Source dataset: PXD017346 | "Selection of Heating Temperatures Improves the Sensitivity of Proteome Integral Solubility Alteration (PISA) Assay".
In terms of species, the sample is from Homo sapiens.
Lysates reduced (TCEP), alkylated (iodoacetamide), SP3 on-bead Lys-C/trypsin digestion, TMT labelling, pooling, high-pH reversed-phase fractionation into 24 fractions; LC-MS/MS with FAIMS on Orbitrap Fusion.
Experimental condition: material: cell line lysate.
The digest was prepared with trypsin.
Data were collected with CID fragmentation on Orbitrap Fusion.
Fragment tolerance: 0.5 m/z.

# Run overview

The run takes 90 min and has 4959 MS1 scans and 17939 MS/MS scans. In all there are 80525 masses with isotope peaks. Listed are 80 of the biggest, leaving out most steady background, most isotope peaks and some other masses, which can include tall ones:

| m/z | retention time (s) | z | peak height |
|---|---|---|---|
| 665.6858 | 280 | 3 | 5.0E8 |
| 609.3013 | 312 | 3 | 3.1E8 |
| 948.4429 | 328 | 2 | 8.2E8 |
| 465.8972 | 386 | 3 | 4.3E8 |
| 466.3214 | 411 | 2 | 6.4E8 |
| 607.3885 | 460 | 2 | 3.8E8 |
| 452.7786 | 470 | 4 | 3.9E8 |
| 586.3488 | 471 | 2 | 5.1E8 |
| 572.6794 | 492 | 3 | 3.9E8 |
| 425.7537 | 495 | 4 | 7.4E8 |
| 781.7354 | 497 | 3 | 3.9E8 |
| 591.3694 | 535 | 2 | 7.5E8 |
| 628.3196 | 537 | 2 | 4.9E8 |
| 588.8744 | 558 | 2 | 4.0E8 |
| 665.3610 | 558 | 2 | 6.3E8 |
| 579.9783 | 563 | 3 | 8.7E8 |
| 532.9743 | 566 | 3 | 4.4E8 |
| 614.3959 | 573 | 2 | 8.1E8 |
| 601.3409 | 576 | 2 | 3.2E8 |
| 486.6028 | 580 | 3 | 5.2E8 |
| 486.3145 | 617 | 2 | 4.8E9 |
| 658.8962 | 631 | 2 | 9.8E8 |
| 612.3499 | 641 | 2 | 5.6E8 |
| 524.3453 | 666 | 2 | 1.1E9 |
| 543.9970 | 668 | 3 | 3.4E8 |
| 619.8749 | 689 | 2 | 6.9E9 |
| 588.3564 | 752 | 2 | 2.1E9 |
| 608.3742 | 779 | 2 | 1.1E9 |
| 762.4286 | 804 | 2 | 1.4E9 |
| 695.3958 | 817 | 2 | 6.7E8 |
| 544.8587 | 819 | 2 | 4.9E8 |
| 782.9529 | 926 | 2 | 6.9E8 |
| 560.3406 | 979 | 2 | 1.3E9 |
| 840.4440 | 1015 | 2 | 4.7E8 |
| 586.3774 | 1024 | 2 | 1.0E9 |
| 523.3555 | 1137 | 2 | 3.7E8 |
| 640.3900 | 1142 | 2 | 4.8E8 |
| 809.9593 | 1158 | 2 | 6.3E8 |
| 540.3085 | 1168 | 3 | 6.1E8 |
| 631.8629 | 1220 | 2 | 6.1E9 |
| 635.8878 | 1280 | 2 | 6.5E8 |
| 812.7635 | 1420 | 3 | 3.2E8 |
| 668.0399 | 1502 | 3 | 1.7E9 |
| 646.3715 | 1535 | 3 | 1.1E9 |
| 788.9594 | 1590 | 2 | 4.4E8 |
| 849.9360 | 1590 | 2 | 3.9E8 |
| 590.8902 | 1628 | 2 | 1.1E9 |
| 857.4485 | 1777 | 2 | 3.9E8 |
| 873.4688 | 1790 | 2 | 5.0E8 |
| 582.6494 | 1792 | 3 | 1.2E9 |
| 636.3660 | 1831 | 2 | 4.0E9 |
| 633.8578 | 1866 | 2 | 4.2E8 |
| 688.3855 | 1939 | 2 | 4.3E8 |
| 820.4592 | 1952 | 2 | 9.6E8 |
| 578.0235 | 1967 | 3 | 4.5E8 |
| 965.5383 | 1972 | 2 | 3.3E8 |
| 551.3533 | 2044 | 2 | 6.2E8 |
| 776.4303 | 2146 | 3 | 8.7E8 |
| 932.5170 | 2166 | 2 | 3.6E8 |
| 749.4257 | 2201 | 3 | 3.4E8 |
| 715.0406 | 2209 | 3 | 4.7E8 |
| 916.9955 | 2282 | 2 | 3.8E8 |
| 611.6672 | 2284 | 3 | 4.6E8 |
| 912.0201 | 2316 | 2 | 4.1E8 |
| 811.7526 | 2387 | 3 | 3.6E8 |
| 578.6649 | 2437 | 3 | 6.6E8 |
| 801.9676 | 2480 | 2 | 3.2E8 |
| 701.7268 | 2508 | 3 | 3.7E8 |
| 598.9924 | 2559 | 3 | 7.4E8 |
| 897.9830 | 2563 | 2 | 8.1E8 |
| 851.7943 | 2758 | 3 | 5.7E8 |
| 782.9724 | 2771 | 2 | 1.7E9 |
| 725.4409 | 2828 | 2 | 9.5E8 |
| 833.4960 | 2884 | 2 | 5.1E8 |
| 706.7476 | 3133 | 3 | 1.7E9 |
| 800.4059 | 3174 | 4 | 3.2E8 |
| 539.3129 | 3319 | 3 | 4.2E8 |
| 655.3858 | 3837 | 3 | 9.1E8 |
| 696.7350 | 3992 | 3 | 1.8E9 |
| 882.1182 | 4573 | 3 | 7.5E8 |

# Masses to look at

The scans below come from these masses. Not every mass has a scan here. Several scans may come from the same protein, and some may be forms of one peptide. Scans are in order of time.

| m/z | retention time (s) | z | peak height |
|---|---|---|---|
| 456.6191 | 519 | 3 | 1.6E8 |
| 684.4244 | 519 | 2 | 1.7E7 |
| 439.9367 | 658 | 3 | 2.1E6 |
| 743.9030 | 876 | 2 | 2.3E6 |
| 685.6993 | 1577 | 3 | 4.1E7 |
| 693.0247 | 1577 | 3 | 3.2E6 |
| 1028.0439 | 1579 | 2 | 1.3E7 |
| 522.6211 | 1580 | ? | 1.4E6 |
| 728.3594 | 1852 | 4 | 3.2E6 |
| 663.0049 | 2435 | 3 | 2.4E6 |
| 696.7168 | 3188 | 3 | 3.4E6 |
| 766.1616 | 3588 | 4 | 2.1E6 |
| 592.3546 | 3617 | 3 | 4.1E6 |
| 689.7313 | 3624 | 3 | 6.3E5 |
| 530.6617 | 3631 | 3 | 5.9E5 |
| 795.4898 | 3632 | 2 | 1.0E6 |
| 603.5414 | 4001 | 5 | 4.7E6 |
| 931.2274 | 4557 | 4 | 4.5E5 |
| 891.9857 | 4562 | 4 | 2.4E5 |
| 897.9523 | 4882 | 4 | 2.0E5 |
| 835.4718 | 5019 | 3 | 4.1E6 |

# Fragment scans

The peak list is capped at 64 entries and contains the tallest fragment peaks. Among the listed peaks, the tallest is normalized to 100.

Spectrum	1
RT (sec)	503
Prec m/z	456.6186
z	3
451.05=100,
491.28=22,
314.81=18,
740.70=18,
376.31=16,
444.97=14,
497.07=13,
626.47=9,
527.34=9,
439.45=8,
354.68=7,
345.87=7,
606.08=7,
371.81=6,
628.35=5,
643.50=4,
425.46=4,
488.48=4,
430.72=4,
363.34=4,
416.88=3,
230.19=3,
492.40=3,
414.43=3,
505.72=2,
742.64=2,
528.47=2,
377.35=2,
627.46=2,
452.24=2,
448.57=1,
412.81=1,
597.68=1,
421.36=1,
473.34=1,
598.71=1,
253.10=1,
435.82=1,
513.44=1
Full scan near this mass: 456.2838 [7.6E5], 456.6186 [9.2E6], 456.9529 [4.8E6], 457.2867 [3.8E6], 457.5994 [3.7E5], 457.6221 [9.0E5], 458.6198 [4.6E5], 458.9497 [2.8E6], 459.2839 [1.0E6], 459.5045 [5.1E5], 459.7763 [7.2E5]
Candidate peptides: {"[+229.1629]-IAIVNHDK[+229.1629]": "99%"}
Protein: ATP-binding cassette sub-family E member 1 (ABCE1, P61221)
Explained peaks: 376.31 y1+, 491.28 y2+, 628.35 y3+, 314.81 y3++, 371.81 y4++, 414.43 b2+, 527.34 b3+, 626.47 b4+, 740.70 b5+, 439.45 b6++, 497.07 b7++, 451.05 p-H2O+++, 377.35 y1+ isotope, 492.40 y2+ isotope, 528.47 b3+ isotope, 627.46 b4+ isotope

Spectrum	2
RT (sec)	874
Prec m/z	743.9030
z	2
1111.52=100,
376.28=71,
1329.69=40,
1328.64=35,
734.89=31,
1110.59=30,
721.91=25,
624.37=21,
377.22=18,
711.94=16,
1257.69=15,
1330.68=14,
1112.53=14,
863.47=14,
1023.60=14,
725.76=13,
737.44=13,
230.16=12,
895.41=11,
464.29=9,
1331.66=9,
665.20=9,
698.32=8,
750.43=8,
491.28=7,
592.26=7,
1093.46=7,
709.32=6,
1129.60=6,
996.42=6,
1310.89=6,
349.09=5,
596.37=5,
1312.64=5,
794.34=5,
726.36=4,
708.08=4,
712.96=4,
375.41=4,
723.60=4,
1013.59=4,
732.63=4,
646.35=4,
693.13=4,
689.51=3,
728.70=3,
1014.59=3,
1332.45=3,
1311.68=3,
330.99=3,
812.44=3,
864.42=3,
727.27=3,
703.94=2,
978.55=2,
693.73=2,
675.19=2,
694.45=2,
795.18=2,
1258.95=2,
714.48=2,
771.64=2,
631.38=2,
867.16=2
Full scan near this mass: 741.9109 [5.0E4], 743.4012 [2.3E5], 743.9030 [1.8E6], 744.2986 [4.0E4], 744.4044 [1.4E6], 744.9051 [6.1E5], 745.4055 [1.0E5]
Candidate peptides: {"[+229.1629]-FSC[+57.0215]LGTTDK[+229.1629]": "99%"}
Protein: Protein ILRUN (ILRUN, Q9H6K1)
Explained peaks: 376.28 y1+, 491.28 y2+, 592.26 y3+, 750.43 y5+, 863.47 y6+, 1023.60 y7+, 1110.59 y8+, 377.22 b1+, 464.29 b2+, 624.37 b3+, 737.44 b4+, 794.34 b5+, 895.41 b6+, 996.42 b7+, 1111.52 b8+, 978.55 b7-H2O+, 596.37 a3+, 734.89 p-H2O++, 795.18 b5+ isotope, 864.42 y6+ isotope, 1112.53 b8+ isotope

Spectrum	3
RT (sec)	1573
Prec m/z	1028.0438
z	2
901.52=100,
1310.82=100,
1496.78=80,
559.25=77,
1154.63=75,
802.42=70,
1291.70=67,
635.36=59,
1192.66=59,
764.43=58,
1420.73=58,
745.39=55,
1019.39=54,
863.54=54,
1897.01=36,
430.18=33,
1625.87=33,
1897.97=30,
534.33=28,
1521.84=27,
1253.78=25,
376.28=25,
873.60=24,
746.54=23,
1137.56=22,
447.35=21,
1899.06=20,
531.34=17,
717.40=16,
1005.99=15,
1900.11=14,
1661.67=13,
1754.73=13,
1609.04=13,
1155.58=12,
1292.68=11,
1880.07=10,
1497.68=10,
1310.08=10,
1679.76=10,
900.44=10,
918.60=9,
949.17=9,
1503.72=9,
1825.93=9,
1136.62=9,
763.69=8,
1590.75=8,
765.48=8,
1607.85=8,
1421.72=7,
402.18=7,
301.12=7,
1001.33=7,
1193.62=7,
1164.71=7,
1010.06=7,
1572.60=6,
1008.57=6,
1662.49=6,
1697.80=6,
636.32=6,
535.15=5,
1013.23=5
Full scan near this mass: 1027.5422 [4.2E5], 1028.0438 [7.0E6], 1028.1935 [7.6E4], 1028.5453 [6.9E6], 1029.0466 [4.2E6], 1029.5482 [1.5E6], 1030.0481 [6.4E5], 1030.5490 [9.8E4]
Candidate peptides: {"[+229.1629]-AEEWGVQYVETSAK[+229.1629]": "99%"}
Protein: Ras-related protein Ral-B (RALB, P11234)
Explained peaks: 376.28 y1+, 447.35 y2+, 534.33 y3+, 635.36 y4+, 764.43 y5+, 863.54 y6+, 1154.63 y8+, 1253.78 y9+, 1310.82 y10+, 1496.78 y11+, 1625.87 y12+, 1754.73 y13+, 301.12 b1+, 430.18 b2+, 559.25 b3+, 745.39 b4+, 802.42 b5+, 901.52 b6+, 1192.66 b8+, 1291.70 b9+, 1420.73 b10+, 1521.84 b11+, 1679.76 b13+, 1008.57 y7-H2O+, 1136.62 y8-H2O+, 1137.56 y8-NH3+, 1607.85 y12-H2O+, 1503.72 b11-H2O+, 1590.75 b12-H2O+, 402.18 a2+, 531.34 a3+, 717.40 a4+, 873.60 a6+, 1164.71 a8+, 1019.39 p-H2O++, 535.15 y3+ isotope, 636.32 y4+ isotope, 746.54 b4+ isotope, 765.48 y5+ isotope, 1155.58 y8+ isotope, 1193.62 b8+ isotope, 1292.68 b9+ isotope, 1421.72 b10+ isotope, 1497.68 y11+ isotope

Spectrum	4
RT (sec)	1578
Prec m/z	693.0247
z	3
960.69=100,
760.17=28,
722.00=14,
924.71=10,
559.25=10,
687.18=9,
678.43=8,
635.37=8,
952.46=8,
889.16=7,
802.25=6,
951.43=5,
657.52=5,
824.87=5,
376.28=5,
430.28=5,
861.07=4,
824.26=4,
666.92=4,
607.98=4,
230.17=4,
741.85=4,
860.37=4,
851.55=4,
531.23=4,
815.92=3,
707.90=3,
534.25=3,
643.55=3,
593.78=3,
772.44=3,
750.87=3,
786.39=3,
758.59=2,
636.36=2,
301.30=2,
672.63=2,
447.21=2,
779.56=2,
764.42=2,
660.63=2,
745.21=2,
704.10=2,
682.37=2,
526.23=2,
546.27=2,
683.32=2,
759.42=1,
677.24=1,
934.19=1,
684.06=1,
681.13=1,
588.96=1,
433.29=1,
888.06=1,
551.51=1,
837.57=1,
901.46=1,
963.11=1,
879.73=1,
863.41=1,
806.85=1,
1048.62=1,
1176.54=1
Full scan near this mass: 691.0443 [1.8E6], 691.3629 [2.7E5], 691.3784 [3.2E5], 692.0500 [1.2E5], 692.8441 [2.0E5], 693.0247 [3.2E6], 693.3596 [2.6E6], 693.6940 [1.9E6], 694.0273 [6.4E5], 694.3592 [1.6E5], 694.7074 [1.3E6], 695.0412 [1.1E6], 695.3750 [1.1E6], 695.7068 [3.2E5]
Against scan 3, the neutral mass is about 21.98 Da heavier. Shared peaks include scan 3's b1+, b3+, b5+, y1+, y2+, y3+ and y4+. Shifted by that mass: that scan's y5+ to 786.39.
Candidate peptides: {"[+229.1629]-AEEWGVQYVETSAK[+229.1629] with a sodium ion in place of a proton (+21.982 Da) (unlocalised)": "90%"}
Protein: Ras-related protein Ral-B (RALB, P11234)
Explained peaks: 376.28 y1+, 447.21 y2+, 534.25 y3+, 635.37 y4+, 786.39 y5+, 666.92 y10++, 760.17 y11++, 889.16 y13++, 301.30 b1+, 559.25 b3+, 802.25 b5+, 722.00 b10++, 772.44 b11++, 851.55 b13++, 750.87 y11-H2O++, 531.23 a3+, 687.18 p-H2O+++, 636.36 y4+ isotope

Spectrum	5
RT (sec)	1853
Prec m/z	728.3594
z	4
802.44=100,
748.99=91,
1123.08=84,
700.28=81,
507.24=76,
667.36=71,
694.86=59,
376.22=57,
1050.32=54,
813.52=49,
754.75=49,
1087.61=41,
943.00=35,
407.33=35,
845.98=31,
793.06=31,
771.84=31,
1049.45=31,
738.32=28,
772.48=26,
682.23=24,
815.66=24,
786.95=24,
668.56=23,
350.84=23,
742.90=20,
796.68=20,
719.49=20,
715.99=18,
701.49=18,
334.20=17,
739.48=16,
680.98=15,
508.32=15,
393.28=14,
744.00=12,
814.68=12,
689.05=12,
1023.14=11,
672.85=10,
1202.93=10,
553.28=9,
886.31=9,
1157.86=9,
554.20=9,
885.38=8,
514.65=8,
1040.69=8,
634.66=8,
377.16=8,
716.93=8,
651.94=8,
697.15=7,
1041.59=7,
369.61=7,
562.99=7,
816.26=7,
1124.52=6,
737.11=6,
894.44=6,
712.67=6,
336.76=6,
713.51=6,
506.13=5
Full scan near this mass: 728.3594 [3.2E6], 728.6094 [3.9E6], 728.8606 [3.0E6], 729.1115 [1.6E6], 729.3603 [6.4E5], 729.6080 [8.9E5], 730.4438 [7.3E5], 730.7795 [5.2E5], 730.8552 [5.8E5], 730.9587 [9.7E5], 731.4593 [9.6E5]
Candidate peptides: {"[+229.1629]-GHEFIPTLYHFPTNC[+57.0215]EAC[+57.0215]MK[+229.1629]": "99%"}
Protein: Rho-associated protein kinase 2 (ROCK2, O75116)
Explained peaks: 376.22 y1+, 507.24 y2+, 667.36 y3+, 334.20 y3++, 738.32 y4+, 369.61 y4++, 1049.45 y15++, 553.28 b3+, 700.28 b4+, 350.84 b4++, 813.52 b5+, 407.33 b5++, 562.99 b8++, 748.99 b17+++, 1202.93 b18++, 845.98 b19+++, 682.23 b4-H2O+ or b15+++, 377.16 y1+ isotope, 508.32 y2+ isotope, 739.48 y4+ isotope, 814.68 b5+ isotope

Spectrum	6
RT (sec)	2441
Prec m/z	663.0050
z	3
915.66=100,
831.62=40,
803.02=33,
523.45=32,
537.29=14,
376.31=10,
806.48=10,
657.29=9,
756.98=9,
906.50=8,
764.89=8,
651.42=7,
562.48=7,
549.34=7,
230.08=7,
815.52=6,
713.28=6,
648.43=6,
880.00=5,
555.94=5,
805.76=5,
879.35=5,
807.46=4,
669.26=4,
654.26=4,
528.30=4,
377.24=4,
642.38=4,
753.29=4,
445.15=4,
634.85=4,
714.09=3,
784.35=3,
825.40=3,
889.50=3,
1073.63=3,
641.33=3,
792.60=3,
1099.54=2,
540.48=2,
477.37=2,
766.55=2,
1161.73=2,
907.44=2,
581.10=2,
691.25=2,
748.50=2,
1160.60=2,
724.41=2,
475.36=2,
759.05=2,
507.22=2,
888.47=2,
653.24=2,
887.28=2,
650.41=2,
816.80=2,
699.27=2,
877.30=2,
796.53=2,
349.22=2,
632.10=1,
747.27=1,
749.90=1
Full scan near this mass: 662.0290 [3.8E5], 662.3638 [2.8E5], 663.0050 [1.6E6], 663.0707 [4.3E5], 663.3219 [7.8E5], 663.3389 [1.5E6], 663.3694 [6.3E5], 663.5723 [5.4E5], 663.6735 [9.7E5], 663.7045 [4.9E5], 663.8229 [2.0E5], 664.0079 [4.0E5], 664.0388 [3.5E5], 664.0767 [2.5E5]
Candidate peptides: unassigned

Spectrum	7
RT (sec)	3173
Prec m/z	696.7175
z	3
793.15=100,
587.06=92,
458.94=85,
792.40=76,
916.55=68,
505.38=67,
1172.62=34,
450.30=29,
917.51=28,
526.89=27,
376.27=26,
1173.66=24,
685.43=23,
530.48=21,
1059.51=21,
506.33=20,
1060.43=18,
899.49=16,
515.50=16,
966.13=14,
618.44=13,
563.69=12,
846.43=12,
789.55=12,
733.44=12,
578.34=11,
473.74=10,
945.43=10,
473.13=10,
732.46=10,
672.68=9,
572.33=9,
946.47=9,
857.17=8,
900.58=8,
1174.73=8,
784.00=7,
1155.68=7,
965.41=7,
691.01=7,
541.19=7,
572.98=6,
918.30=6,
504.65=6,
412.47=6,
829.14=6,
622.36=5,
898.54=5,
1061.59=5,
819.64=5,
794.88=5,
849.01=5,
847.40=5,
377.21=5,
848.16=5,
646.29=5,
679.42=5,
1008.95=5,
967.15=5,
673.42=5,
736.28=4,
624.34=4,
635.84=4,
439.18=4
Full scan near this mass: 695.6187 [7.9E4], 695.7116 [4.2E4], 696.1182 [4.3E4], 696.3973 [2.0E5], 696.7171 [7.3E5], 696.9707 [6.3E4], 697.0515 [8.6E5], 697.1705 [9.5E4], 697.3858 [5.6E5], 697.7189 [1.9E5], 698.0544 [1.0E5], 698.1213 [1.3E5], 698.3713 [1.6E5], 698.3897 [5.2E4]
Candidate peptides: {"C[+57.0215]PFGALSIVNLPSNLEK[+229.1629]": "99%"}
Protein: ATP-binding cassette sub-family E member 1 (ABCE1, P61221)
Explained peaks: 376.27 y1+, 505.38 y2+, 618.44 y3+, 732.46 y4+, 819.64 y5+, 916.55 y6+, 458.94 y6++, 515.50 y7++, 572.33 y8++, 646.29 b6+, 733.44 b7+, 846.43 b8+, 945.43 b9+, 473.74 b9++, 1059.51 b10+, 530.48 b10++, 1172.62 b11+, 587.06 b11++, 792.40 b15++, 857.17 b16++, 898.54 y6-H2O+, 899.49 y6-NH3+, 506.33 y2+ isotope, 847.40 b8+ isotope, 900.58 y6-NH3+ isotope, 917.51 y6+ isotope, 1060.43 b10+ isotope, 1173.66 b11+ isotope

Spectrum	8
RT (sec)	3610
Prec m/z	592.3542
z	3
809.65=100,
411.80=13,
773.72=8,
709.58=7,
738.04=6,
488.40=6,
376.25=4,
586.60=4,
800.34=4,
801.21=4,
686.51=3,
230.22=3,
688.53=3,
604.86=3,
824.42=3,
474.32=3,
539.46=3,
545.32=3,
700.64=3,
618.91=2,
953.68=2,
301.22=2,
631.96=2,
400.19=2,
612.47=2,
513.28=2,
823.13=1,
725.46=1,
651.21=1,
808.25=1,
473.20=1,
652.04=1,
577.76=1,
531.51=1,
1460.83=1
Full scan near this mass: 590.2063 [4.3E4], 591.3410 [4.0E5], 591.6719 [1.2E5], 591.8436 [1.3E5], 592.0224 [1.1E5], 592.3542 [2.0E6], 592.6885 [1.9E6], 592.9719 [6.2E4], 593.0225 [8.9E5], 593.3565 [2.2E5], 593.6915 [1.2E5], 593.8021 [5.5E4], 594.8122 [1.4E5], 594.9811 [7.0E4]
Candidate peptides: {"[+229.1629]-AVIVLVENFYK[+229.1629] with a sodium ion in place of a proton (+21.982 Da); the site is not settled": "40%", "something unlisted": "60%"}
Protein: Protein S100-A16 (S100A16, Q96FQ6), if the peptide is right
Explained peaks: 376.25 y1+, 539.46 y2+, 686.51 y3+, 800.34 y4+, 688.53 y9++, 738.04 y10++, 301.22 b1+, 612.47 b4+, 725.46 b5+, 824.42 b6+, 488.40 b7++, 545.32 b8++, 618.91 b9++, 700.64 b10++, 586.60 p-H2O+++

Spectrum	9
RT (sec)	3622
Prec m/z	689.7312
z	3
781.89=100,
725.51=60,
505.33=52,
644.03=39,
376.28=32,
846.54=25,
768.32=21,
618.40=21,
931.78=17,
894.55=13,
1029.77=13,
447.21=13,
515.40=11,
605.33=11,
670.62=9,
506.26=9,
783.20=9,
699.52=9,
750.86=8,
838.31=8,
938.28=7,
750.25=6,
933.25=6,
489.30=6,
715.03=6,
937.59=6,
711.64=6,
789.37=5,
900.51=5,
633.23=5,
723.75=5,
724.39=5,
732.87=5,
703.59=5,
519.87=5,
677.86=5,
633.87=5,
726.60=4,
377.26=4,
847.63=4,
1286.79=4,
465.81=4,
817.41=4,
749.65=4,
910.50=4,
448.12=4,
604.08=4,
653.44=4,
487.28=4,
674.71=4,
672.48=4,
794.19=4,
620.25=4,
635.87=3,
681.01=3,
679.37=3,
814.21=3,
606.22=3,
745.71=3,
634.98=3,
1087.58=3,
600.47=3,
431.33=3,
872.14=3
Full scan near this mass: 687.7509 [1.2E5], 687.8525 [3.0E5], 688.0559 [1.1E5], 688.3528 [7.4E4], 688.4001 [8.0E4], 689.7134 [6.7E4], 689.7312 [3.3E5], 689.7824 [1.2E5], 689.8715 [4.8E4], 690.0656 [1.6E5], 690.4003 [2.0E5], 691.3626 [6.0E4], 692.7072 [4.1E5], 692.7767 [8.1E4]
Candidate peptides: {"[+229.1629]-YLVPDLVQEYIEK[+229.1629]": "99%"}
Protein: Nicotinamide/nicotinic acid mononucleotide adenylyltransferase 1 (NMNAT1, Q9HAN9)
Explained peaks: 376.28 y1+, 505.33 y2+, 618.40 y3+, 910.50 y5+, 519.87 y6++, 605.33 b3+, 817.41 b5+, 465.81 b6++, 1029.77 b7+, 515.40 b7++, 1286.79 b9+, 644.03 b9++, 725.51 b10++, 846.54 b12++, 487.28 y2-H2O+, 600.47 y3-H2O+, 781.89 b11++ or y11++, 377.26 y1+ isotope, 606.22 b3+ isotope

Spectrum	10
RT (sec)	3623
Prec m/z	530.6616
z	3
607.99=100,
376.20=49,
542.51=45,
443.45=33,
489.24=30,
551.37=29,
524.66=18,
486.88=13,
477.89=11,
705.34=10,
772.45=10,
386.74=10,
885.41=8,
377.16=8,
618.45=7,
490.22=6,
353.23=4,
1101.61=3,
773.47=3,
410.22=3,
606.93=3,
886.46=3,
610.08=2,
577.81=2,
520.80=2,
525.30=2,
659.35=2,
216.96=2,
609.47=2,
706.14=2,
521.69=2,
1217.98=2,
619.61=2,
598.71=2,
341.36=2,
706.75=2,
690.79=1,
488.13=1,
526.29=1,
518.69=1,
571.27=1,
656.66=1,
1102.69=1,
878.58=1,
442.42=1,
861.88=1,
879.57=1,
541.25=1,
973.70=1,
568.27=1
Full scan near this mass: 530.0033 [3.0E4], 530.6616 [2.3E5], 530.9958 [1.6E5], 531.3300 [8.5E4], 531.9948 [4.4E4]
Candidate peptides: {"[+229.1629]-VLGC[+57.0215]ILSELK[+229.1629]": "99%"}
Protein: SWI/SNF-related matrix-associated actin-dependent regulator of chromatin subfamily A containing DEAD/H box 1 (SMARCAD1, Q9H4L7)
Explained peaks: 376.20 y1+, 489.24 y2+, 618.45 y3+, 705.34 y4+, 353.23 y4++, 410.22 y5++, 772.45 b5+, 386.74 b5++, 885.41 b6+, 443.45 b6++, 486.88 b7++, 1101.61 b8+, 551.37 b8++, 607.99 b9++, 477.89 b7-H2O++, 542.51 b8-H2O++, 524.66 p-H2O+++, 377.16 y1+ isotope, 490.22 y2+ isotope, 619.61 y3+ isotope, 706.14 y4+ isotope, 773.47 b5+ isotope, 886.46 b6+ isotope, 1102.69 b8+ isotope

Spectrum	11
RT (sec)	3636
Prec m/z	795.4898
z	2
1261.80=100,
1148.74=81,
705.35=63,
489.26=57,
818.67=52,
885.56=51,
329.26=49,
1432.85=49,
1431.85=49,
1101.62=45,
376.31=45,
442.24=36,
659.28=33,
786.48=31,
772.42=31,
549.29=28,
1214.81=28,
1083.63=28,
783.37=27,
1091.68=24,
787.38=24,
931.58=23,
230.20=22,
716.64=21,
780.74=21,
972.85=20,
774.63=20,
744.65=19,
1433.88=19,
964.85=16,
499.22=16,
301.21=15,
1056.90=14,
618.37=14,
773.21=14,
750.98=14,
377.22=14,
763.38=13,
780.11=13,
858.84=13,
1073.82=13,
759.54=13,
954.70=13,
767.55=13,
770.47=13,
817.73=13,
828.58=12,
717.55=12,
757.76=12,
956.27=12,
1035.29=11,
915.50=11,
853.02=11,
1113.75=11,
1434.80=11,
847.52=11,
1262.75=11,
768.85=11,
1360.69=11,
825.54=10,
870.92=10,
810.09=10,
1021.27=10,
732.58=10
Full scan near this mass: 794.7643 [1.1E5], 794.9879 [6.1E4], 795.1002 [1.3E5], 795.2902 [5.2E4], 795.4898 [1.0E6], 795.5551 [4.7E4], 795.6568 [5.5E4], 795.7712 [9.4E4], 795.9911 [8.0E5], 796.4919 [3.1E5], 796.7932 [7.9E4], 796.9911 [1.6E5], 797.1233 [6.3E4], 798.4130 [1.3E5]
Same neutral mass as scan 10, in a different charge state and at about the same time. Shared peaks include scan 10's b5+, b6+, b8+, y1+, y2+, y3+ and y4+.
Candidate peptides: {"[+229.1629]-VLGC[+57.0215]ILSELK[+229.1629]": "99%"}
Protein: SWI/SNF-related matrix-associated actin-dependent regulator of chromatin subfamily A containing DEAD/H box 1 (SMARCAD1, Q9H4L7)
Explained peaks: 376.31 y1+, 489.26 y2+, 618.37 y3+, 705.35 y4+, 818.67 y5+, 931.58 y6+, 1091.68 y7+, 1148.74 y8+, 1261.80 y9+, 329.26 b1+, 442.24 b2+, 499.22 b3+, 659.28 b4+, 772.42 b5+, 885.56 b6+, 1101.62 b8+, 1214.81 b9+, 954.70 b7-H2O+, 1083.63 b8-H2O+, 301.21 a1+, 786.48 p-H2O++, 377.22 y1+ isotope, 1262.75 y9+ isotope

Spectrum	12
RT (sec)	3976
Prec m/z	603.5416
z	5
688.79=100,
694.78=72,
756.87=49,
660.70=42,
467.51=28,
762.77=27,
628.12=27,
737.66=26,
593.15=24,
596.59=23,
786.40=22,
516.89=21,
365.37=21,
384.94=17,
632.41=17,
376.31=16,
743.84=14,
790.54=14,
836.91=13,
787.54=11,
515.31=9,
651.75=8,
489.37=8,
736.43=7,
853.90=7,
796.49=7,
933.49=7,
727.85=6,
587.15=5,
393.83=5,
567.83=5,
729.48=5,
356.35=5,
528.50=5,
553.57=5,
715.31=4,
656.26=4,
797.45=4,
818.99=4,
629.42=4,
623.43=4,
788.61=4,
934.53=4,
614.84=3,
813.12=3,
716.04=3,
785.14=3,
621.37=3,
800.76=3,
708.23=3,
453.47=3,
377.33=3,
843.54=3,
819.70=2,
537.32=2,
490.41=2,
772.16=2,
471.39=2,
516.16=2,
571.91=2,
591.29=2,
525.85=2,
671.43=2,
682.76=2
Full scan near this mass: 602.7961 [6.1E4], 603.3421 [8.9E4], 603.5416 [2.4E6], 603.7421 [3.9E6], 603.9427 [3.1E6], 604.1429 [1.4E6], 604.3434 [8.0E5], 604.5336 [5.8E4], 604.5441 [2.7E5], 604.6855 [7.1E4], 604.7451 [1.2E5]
Candidate peptides: {"[+229.1629]-GVEITGFPEAQALGLEVFHAGTALK[+229.1629]": "99%"}
Protein: Trifunctional purine biosynthetic protein adenosine-3 (GART, P22102)
Explained peaks: 376.31 y1+, 489.37 y2+, 736.43 y12++, 694.78 y18+++, 515.31 b3+, 729.48 b5+, 365.37 b5++, 786.40 b6+, 933.49 b7+, 467.51 b7++, 471.39 y2-H2O+, 762.77 y20+++ or b13-H2O++, 377.33 y1+ isotope, 490.41 y2+ isotope, 516.16 b3+ isotope, 787.54 b6+ isotope, 934.53 b7+ isotope

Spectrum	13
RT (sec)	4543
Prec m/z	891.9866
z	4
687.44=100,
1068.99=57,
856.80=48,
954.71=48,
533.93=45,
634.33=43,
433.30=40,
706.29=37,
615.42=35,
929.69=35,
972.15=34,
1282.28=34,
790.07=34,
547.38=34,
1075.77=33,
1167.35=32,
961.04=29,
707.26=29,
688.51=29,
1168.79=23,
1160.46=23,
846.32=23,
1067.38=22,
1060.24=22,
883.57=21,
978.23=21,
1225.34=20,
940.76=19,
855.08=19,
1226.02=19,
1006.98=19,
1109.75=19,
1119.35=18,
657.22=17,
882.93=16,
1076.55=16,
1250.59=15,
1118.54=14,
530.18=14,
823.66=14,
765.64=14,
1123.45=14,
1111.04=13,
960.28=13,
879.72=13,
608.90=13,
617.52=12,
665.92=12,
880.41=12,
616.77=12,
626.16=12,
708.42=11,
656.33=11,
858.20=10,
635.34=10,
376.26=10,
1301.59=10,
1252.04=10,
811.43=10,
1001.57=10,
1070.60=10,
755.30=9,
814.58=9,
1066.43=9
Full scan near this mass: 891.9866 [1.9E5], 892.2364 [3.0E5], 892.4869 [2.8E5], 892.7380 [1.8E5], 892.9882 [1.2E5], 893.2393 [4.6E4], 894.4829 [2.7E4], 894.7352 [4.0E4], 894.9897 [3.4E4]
Candidate peptides: {"[+229.1629]-VGETAPPNAYTVTDLVEYSIVIQQLSNGK[+229.1629]": "90%"}
Protein: Dolichyl-diphosphooligosaccharide--protein glycosyltransferase 48 kDa subunit (DDOST, P39656)
Explained peaks: 376.26 y1+, 433.30 y2+, 547.38 y3+, 634.33 y4+, 790.07 y12++, 961.04 y15++, 1068.99 y17++, 1168.79 y19++, 1250.59 y20++, 687.44 b5+, 823.66 b14++, 929.69 b16++, 1075.77 b18++, 1119.35 b19++, 1225.34 b21++, 814.58 b14-H2O++, 1066.43 b9+ or b18-H2O++, 635.34 y4+ isotope, 688.51 b5+ isotope

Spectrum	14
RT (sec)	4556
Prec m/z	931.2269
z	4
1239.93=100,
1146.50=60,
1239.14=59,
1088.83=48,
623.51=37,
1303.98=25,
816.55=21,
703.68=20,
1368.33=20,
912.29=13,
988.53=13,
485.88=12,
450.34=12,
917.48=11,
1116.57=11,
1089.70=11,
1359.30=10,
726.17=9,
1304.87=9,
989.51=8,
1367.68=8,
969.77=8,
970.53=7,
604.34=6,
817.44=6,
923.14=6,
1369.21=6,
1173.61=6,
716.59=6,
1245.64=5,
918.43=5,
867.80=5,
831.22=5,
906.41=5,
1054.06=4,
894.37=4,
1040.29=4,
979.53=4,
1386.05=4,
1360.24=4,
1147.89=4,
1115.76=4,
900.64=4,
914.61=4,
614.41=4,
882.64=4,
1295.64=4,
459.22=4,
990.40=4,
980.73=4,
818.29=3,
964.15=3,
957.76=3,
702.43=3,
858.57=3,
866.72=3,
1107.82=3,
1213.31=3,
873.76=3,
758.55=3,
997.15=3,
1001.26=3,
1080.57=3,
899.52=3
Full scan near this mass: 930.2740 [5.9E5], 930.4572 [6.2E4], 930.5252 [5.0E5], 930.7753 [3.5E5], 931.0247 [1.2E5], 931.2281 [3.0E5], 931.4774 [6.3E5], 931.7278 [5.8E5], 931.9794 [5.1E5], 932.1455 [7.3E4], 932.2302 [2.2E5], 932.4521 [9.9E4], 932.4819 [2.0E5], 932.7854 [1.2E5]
Candidate peptides: {"[+229.1629]-VQFVITAQEWDPSFEEALMDNPSLAFVRPR": "90%"}
Protein: DNA repair protein XRCC1 (XRCC1, P18887)
Explained peaks: 923.14 y16++, 1088.83 y19++, 726.17 y19+++, 1146.50 y20++, 1239.14 y21++, 1303.98 y22++, 1367.68 y23++, 912.29 y23+++, 604.34 b3+, 816.55 b5+, 917.48 b6+, 988.53 b7+, 1116.57 b8+, 1245.64 b9+, 623.51 b9++, 899.52 b6-H2O+, 817.44 b5+ isotope, 918.43 b6+ isotope, 989.51 b7+ isotope

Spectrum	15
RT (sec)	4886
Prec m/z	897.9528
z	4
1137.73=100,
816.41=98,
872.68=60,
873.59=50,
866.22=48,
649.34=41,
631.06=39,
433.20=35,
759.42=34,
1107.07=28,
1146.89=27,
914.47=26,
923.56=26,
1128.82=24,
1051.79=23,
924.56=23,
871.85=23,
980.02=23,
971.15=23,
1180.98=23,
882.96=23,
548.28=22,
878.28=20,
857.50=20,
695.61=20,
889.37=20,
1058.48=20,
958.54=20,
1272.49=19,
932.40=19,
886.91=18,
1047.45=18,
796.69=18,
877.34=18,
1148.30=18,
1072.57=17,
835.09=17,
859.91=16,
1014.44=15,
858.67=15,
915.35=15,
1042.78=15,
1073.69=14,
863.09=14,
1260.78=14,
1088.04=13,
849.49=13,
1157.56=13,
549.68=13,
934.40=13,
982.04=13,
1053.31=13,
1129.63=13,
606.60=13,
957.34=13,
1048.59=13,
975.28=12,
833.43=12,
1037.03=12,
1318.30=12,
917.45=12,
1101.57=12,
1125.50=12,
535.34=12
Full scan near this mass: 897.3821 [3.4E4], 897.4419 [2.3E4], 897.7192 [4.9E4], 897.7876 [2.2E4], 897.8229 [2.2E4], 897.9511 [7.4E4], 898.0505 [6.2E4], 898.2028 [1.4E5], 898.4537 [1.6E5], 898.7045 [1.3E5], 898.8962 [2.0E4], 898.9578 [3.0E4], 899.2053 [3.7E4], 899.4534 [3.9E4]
Candidate peptides: {"[+229.1629]-AFGAAGETIVIEELLDGEEVSC[+57.0215]LC[+57.0215]FTDGK[+229.1629]": "90%"}
Protein: Trifunctional purine biosynthetic protein adenosine-3 (GART, P22102)
Explained peaks: 433.20 y2+, 548.28 y3+, 649.34 y4+, 866.22 y13++, 923.56 y14++, 980.02 y15++, 833.43 b7+, 934.40 b8+, 1047.45 b9+, 759.42 b13++, 816.41 b14++, 872.68 b15++, 958.54 b17++, 1260.78 b22++, 1048.59 b9+ isotope

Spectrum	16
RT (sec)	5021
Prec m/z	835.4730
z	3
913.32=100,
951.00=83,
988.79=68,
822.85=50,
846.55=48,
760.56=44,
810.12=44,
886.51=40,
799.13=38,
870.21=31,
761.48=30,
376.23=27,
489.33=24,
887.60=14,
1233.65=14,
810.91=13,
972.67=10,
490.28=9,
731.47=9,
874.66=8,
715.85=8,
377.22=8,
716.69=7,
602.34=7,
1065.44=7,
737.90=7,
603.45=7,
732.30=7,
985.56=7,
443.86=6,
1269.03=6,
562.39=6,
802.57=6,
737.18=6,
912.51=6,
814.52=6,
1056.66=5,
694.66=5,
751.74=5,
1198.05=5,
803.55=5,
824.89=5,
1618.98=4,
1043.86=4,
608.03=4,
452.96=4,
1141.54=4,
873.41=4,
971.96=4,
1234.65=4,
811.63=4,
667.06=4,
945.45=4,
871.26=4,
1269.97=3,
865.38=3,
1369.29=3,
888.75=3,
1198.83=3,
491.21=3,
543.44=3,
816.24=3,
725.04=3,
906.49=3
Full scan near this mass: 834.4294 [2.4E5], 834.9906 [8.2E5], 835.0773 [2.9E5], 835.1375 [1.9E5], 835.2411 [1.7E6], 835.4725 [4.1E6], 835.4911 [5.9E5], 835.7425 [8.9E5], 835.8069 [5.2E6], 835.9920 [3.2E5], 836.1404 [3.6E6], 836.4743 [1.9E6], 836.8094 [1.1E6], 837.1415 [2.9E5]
Candidate peptides: {"[+229.1629]-LLC[+57.0215]GADLLESFAVPNLWK[+229.1629]": "90%"}
Protein: Nicotinamide/nicotinic acid mononucleotide adenylyltransferase 1 (NMNAT1, Q9HAN9)
Explained peaks: 376.23 y1+, 562.39 y2+, 886.51 y5+, 443.86 y5++, 985.56 y6+, 1056.66 y7+, 602.34 y8++, 608.03 b9++, 725.04 b11++, 760.56 b12++, 1618.98 b13+, 810.12 b13++, 906.49 b15-H2O++, 377.22 y1+ isotope, 887.60 y5+ isotope

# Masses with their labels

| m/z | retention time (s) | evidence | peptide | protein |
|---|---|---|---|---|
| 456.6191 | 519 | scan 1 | [+229.1629]-IAIVNHDK[+229.1629] | ABCE1 |
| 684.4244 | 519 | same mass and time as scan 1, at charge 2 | [+229.1629]-IAIVNHDK[+229.1629] | ABCE1 |
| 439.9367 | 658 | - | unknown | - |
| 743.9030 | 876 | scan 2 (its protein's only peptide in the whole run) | [+229.1629]-FSC[+57.0215]LGTTDK[+229.1629] | ILRUN (rests on one peptide) |
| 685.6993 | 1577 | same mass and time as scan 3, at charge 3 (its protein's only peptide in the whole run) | [+229.1629]-AEEWGVQYVETSAK[+229.1629] | RALB (rests on one peptide) |
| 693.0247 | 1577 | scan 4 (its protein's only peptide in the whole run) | [+229.1629]-AEEWGVQYVETSAK[+229.1629] with a sodium ion in place of a proton (+21.982 Da); the site is not settled | RALB (rests on one peptide) |
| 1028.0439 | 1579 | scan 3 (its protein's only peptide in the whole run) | [+229.1629]-AEEWGVQYVETSAK[+229.1629] | RALB (rests on one peptide) |
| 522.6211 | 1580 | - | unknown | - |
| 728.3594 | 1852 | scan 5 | [+229.1629]-GHEFIPTLYHFPTNC[+57.0215]EAC[+57.0215]MK[+229.1629] | ROCK2 |
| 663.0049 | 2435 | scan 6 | unknown | - |
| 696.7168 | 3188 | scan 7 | C[+57.0215]PFGALSIVNLPSNLEK[+229.1629] | ABCE1 |
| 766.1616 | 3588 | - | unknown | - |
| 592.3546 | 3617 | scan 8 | [+229.1629]-AVIVLVENFYK[+229.1629] + a sodium ion in place of a proton (+21.982 Da) (site open) (only a guess) | S100A16, if the peptide is right |
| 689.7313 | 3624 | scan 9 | [+229.1629]-YLVPDLVQEYIEK[+229.1629] | NMNAT1 |
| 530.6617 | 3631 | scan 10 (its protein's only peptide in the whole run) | [+229.1629]-VLGC[+57.0215]ILSELK[+229.1629] | SMARCAD1 (rests on one peptide) |
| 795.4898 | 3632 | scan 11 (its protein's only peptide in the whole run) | [+229.1629]-VLGC[+57.0215]ILSELK[+229.1629] | SMARCAD1 (rests on one peptide) |
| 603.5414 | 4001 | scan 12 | [+229.1629]-GVEITGFPEAQALGLEVFHAGTALK[+229.1629] | GART |
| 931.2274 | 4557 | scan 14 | [+229.1629]-VQFVITAQEWDPSFEEALMDNPSLAFVRPR | XRCC1 |
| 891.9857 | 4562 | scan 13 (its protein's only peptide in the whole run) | [+229.1629]-VGETAPPNAYTVTDLVEYSIVIQQLSNGK[+229.1629] | DDOST (rests on one peptide) |
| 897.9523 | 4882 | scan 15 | [+229.1629]-AFGAAGETIVIEELLDGEEVSC[+57.0215]LC[+57.0215]FTDGK[+229.1629] | GART |
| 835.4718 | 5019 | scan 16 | [+229.1629]-LLC[+57.0215]GADLLESFAVPNLWK[+229.1629] | NMNAT1 |

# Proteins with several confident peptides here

- Scans 1 and 7: 2 peptides of ATP-binding cassette sub-family E member 1 (ABCE1, P61221). These scans cover residues 8-15 and 65-81 of its 599 residues.
- Scans 9 and 16: 2 peptides of Nicotinamide/nicotinic acid mononucleotide adenylyltransferase 1 (NMNAT1, Q9HAN9). These scans cover residues 153-170 and 238-250 of its 279 residues.
- Scans 12 and 15: 2 peptides of Trifunctional purine biosynthetic protein adenosine-3 (GART, P22102). These scans cover residues 179-207 and 351-375 of its 1010 residues.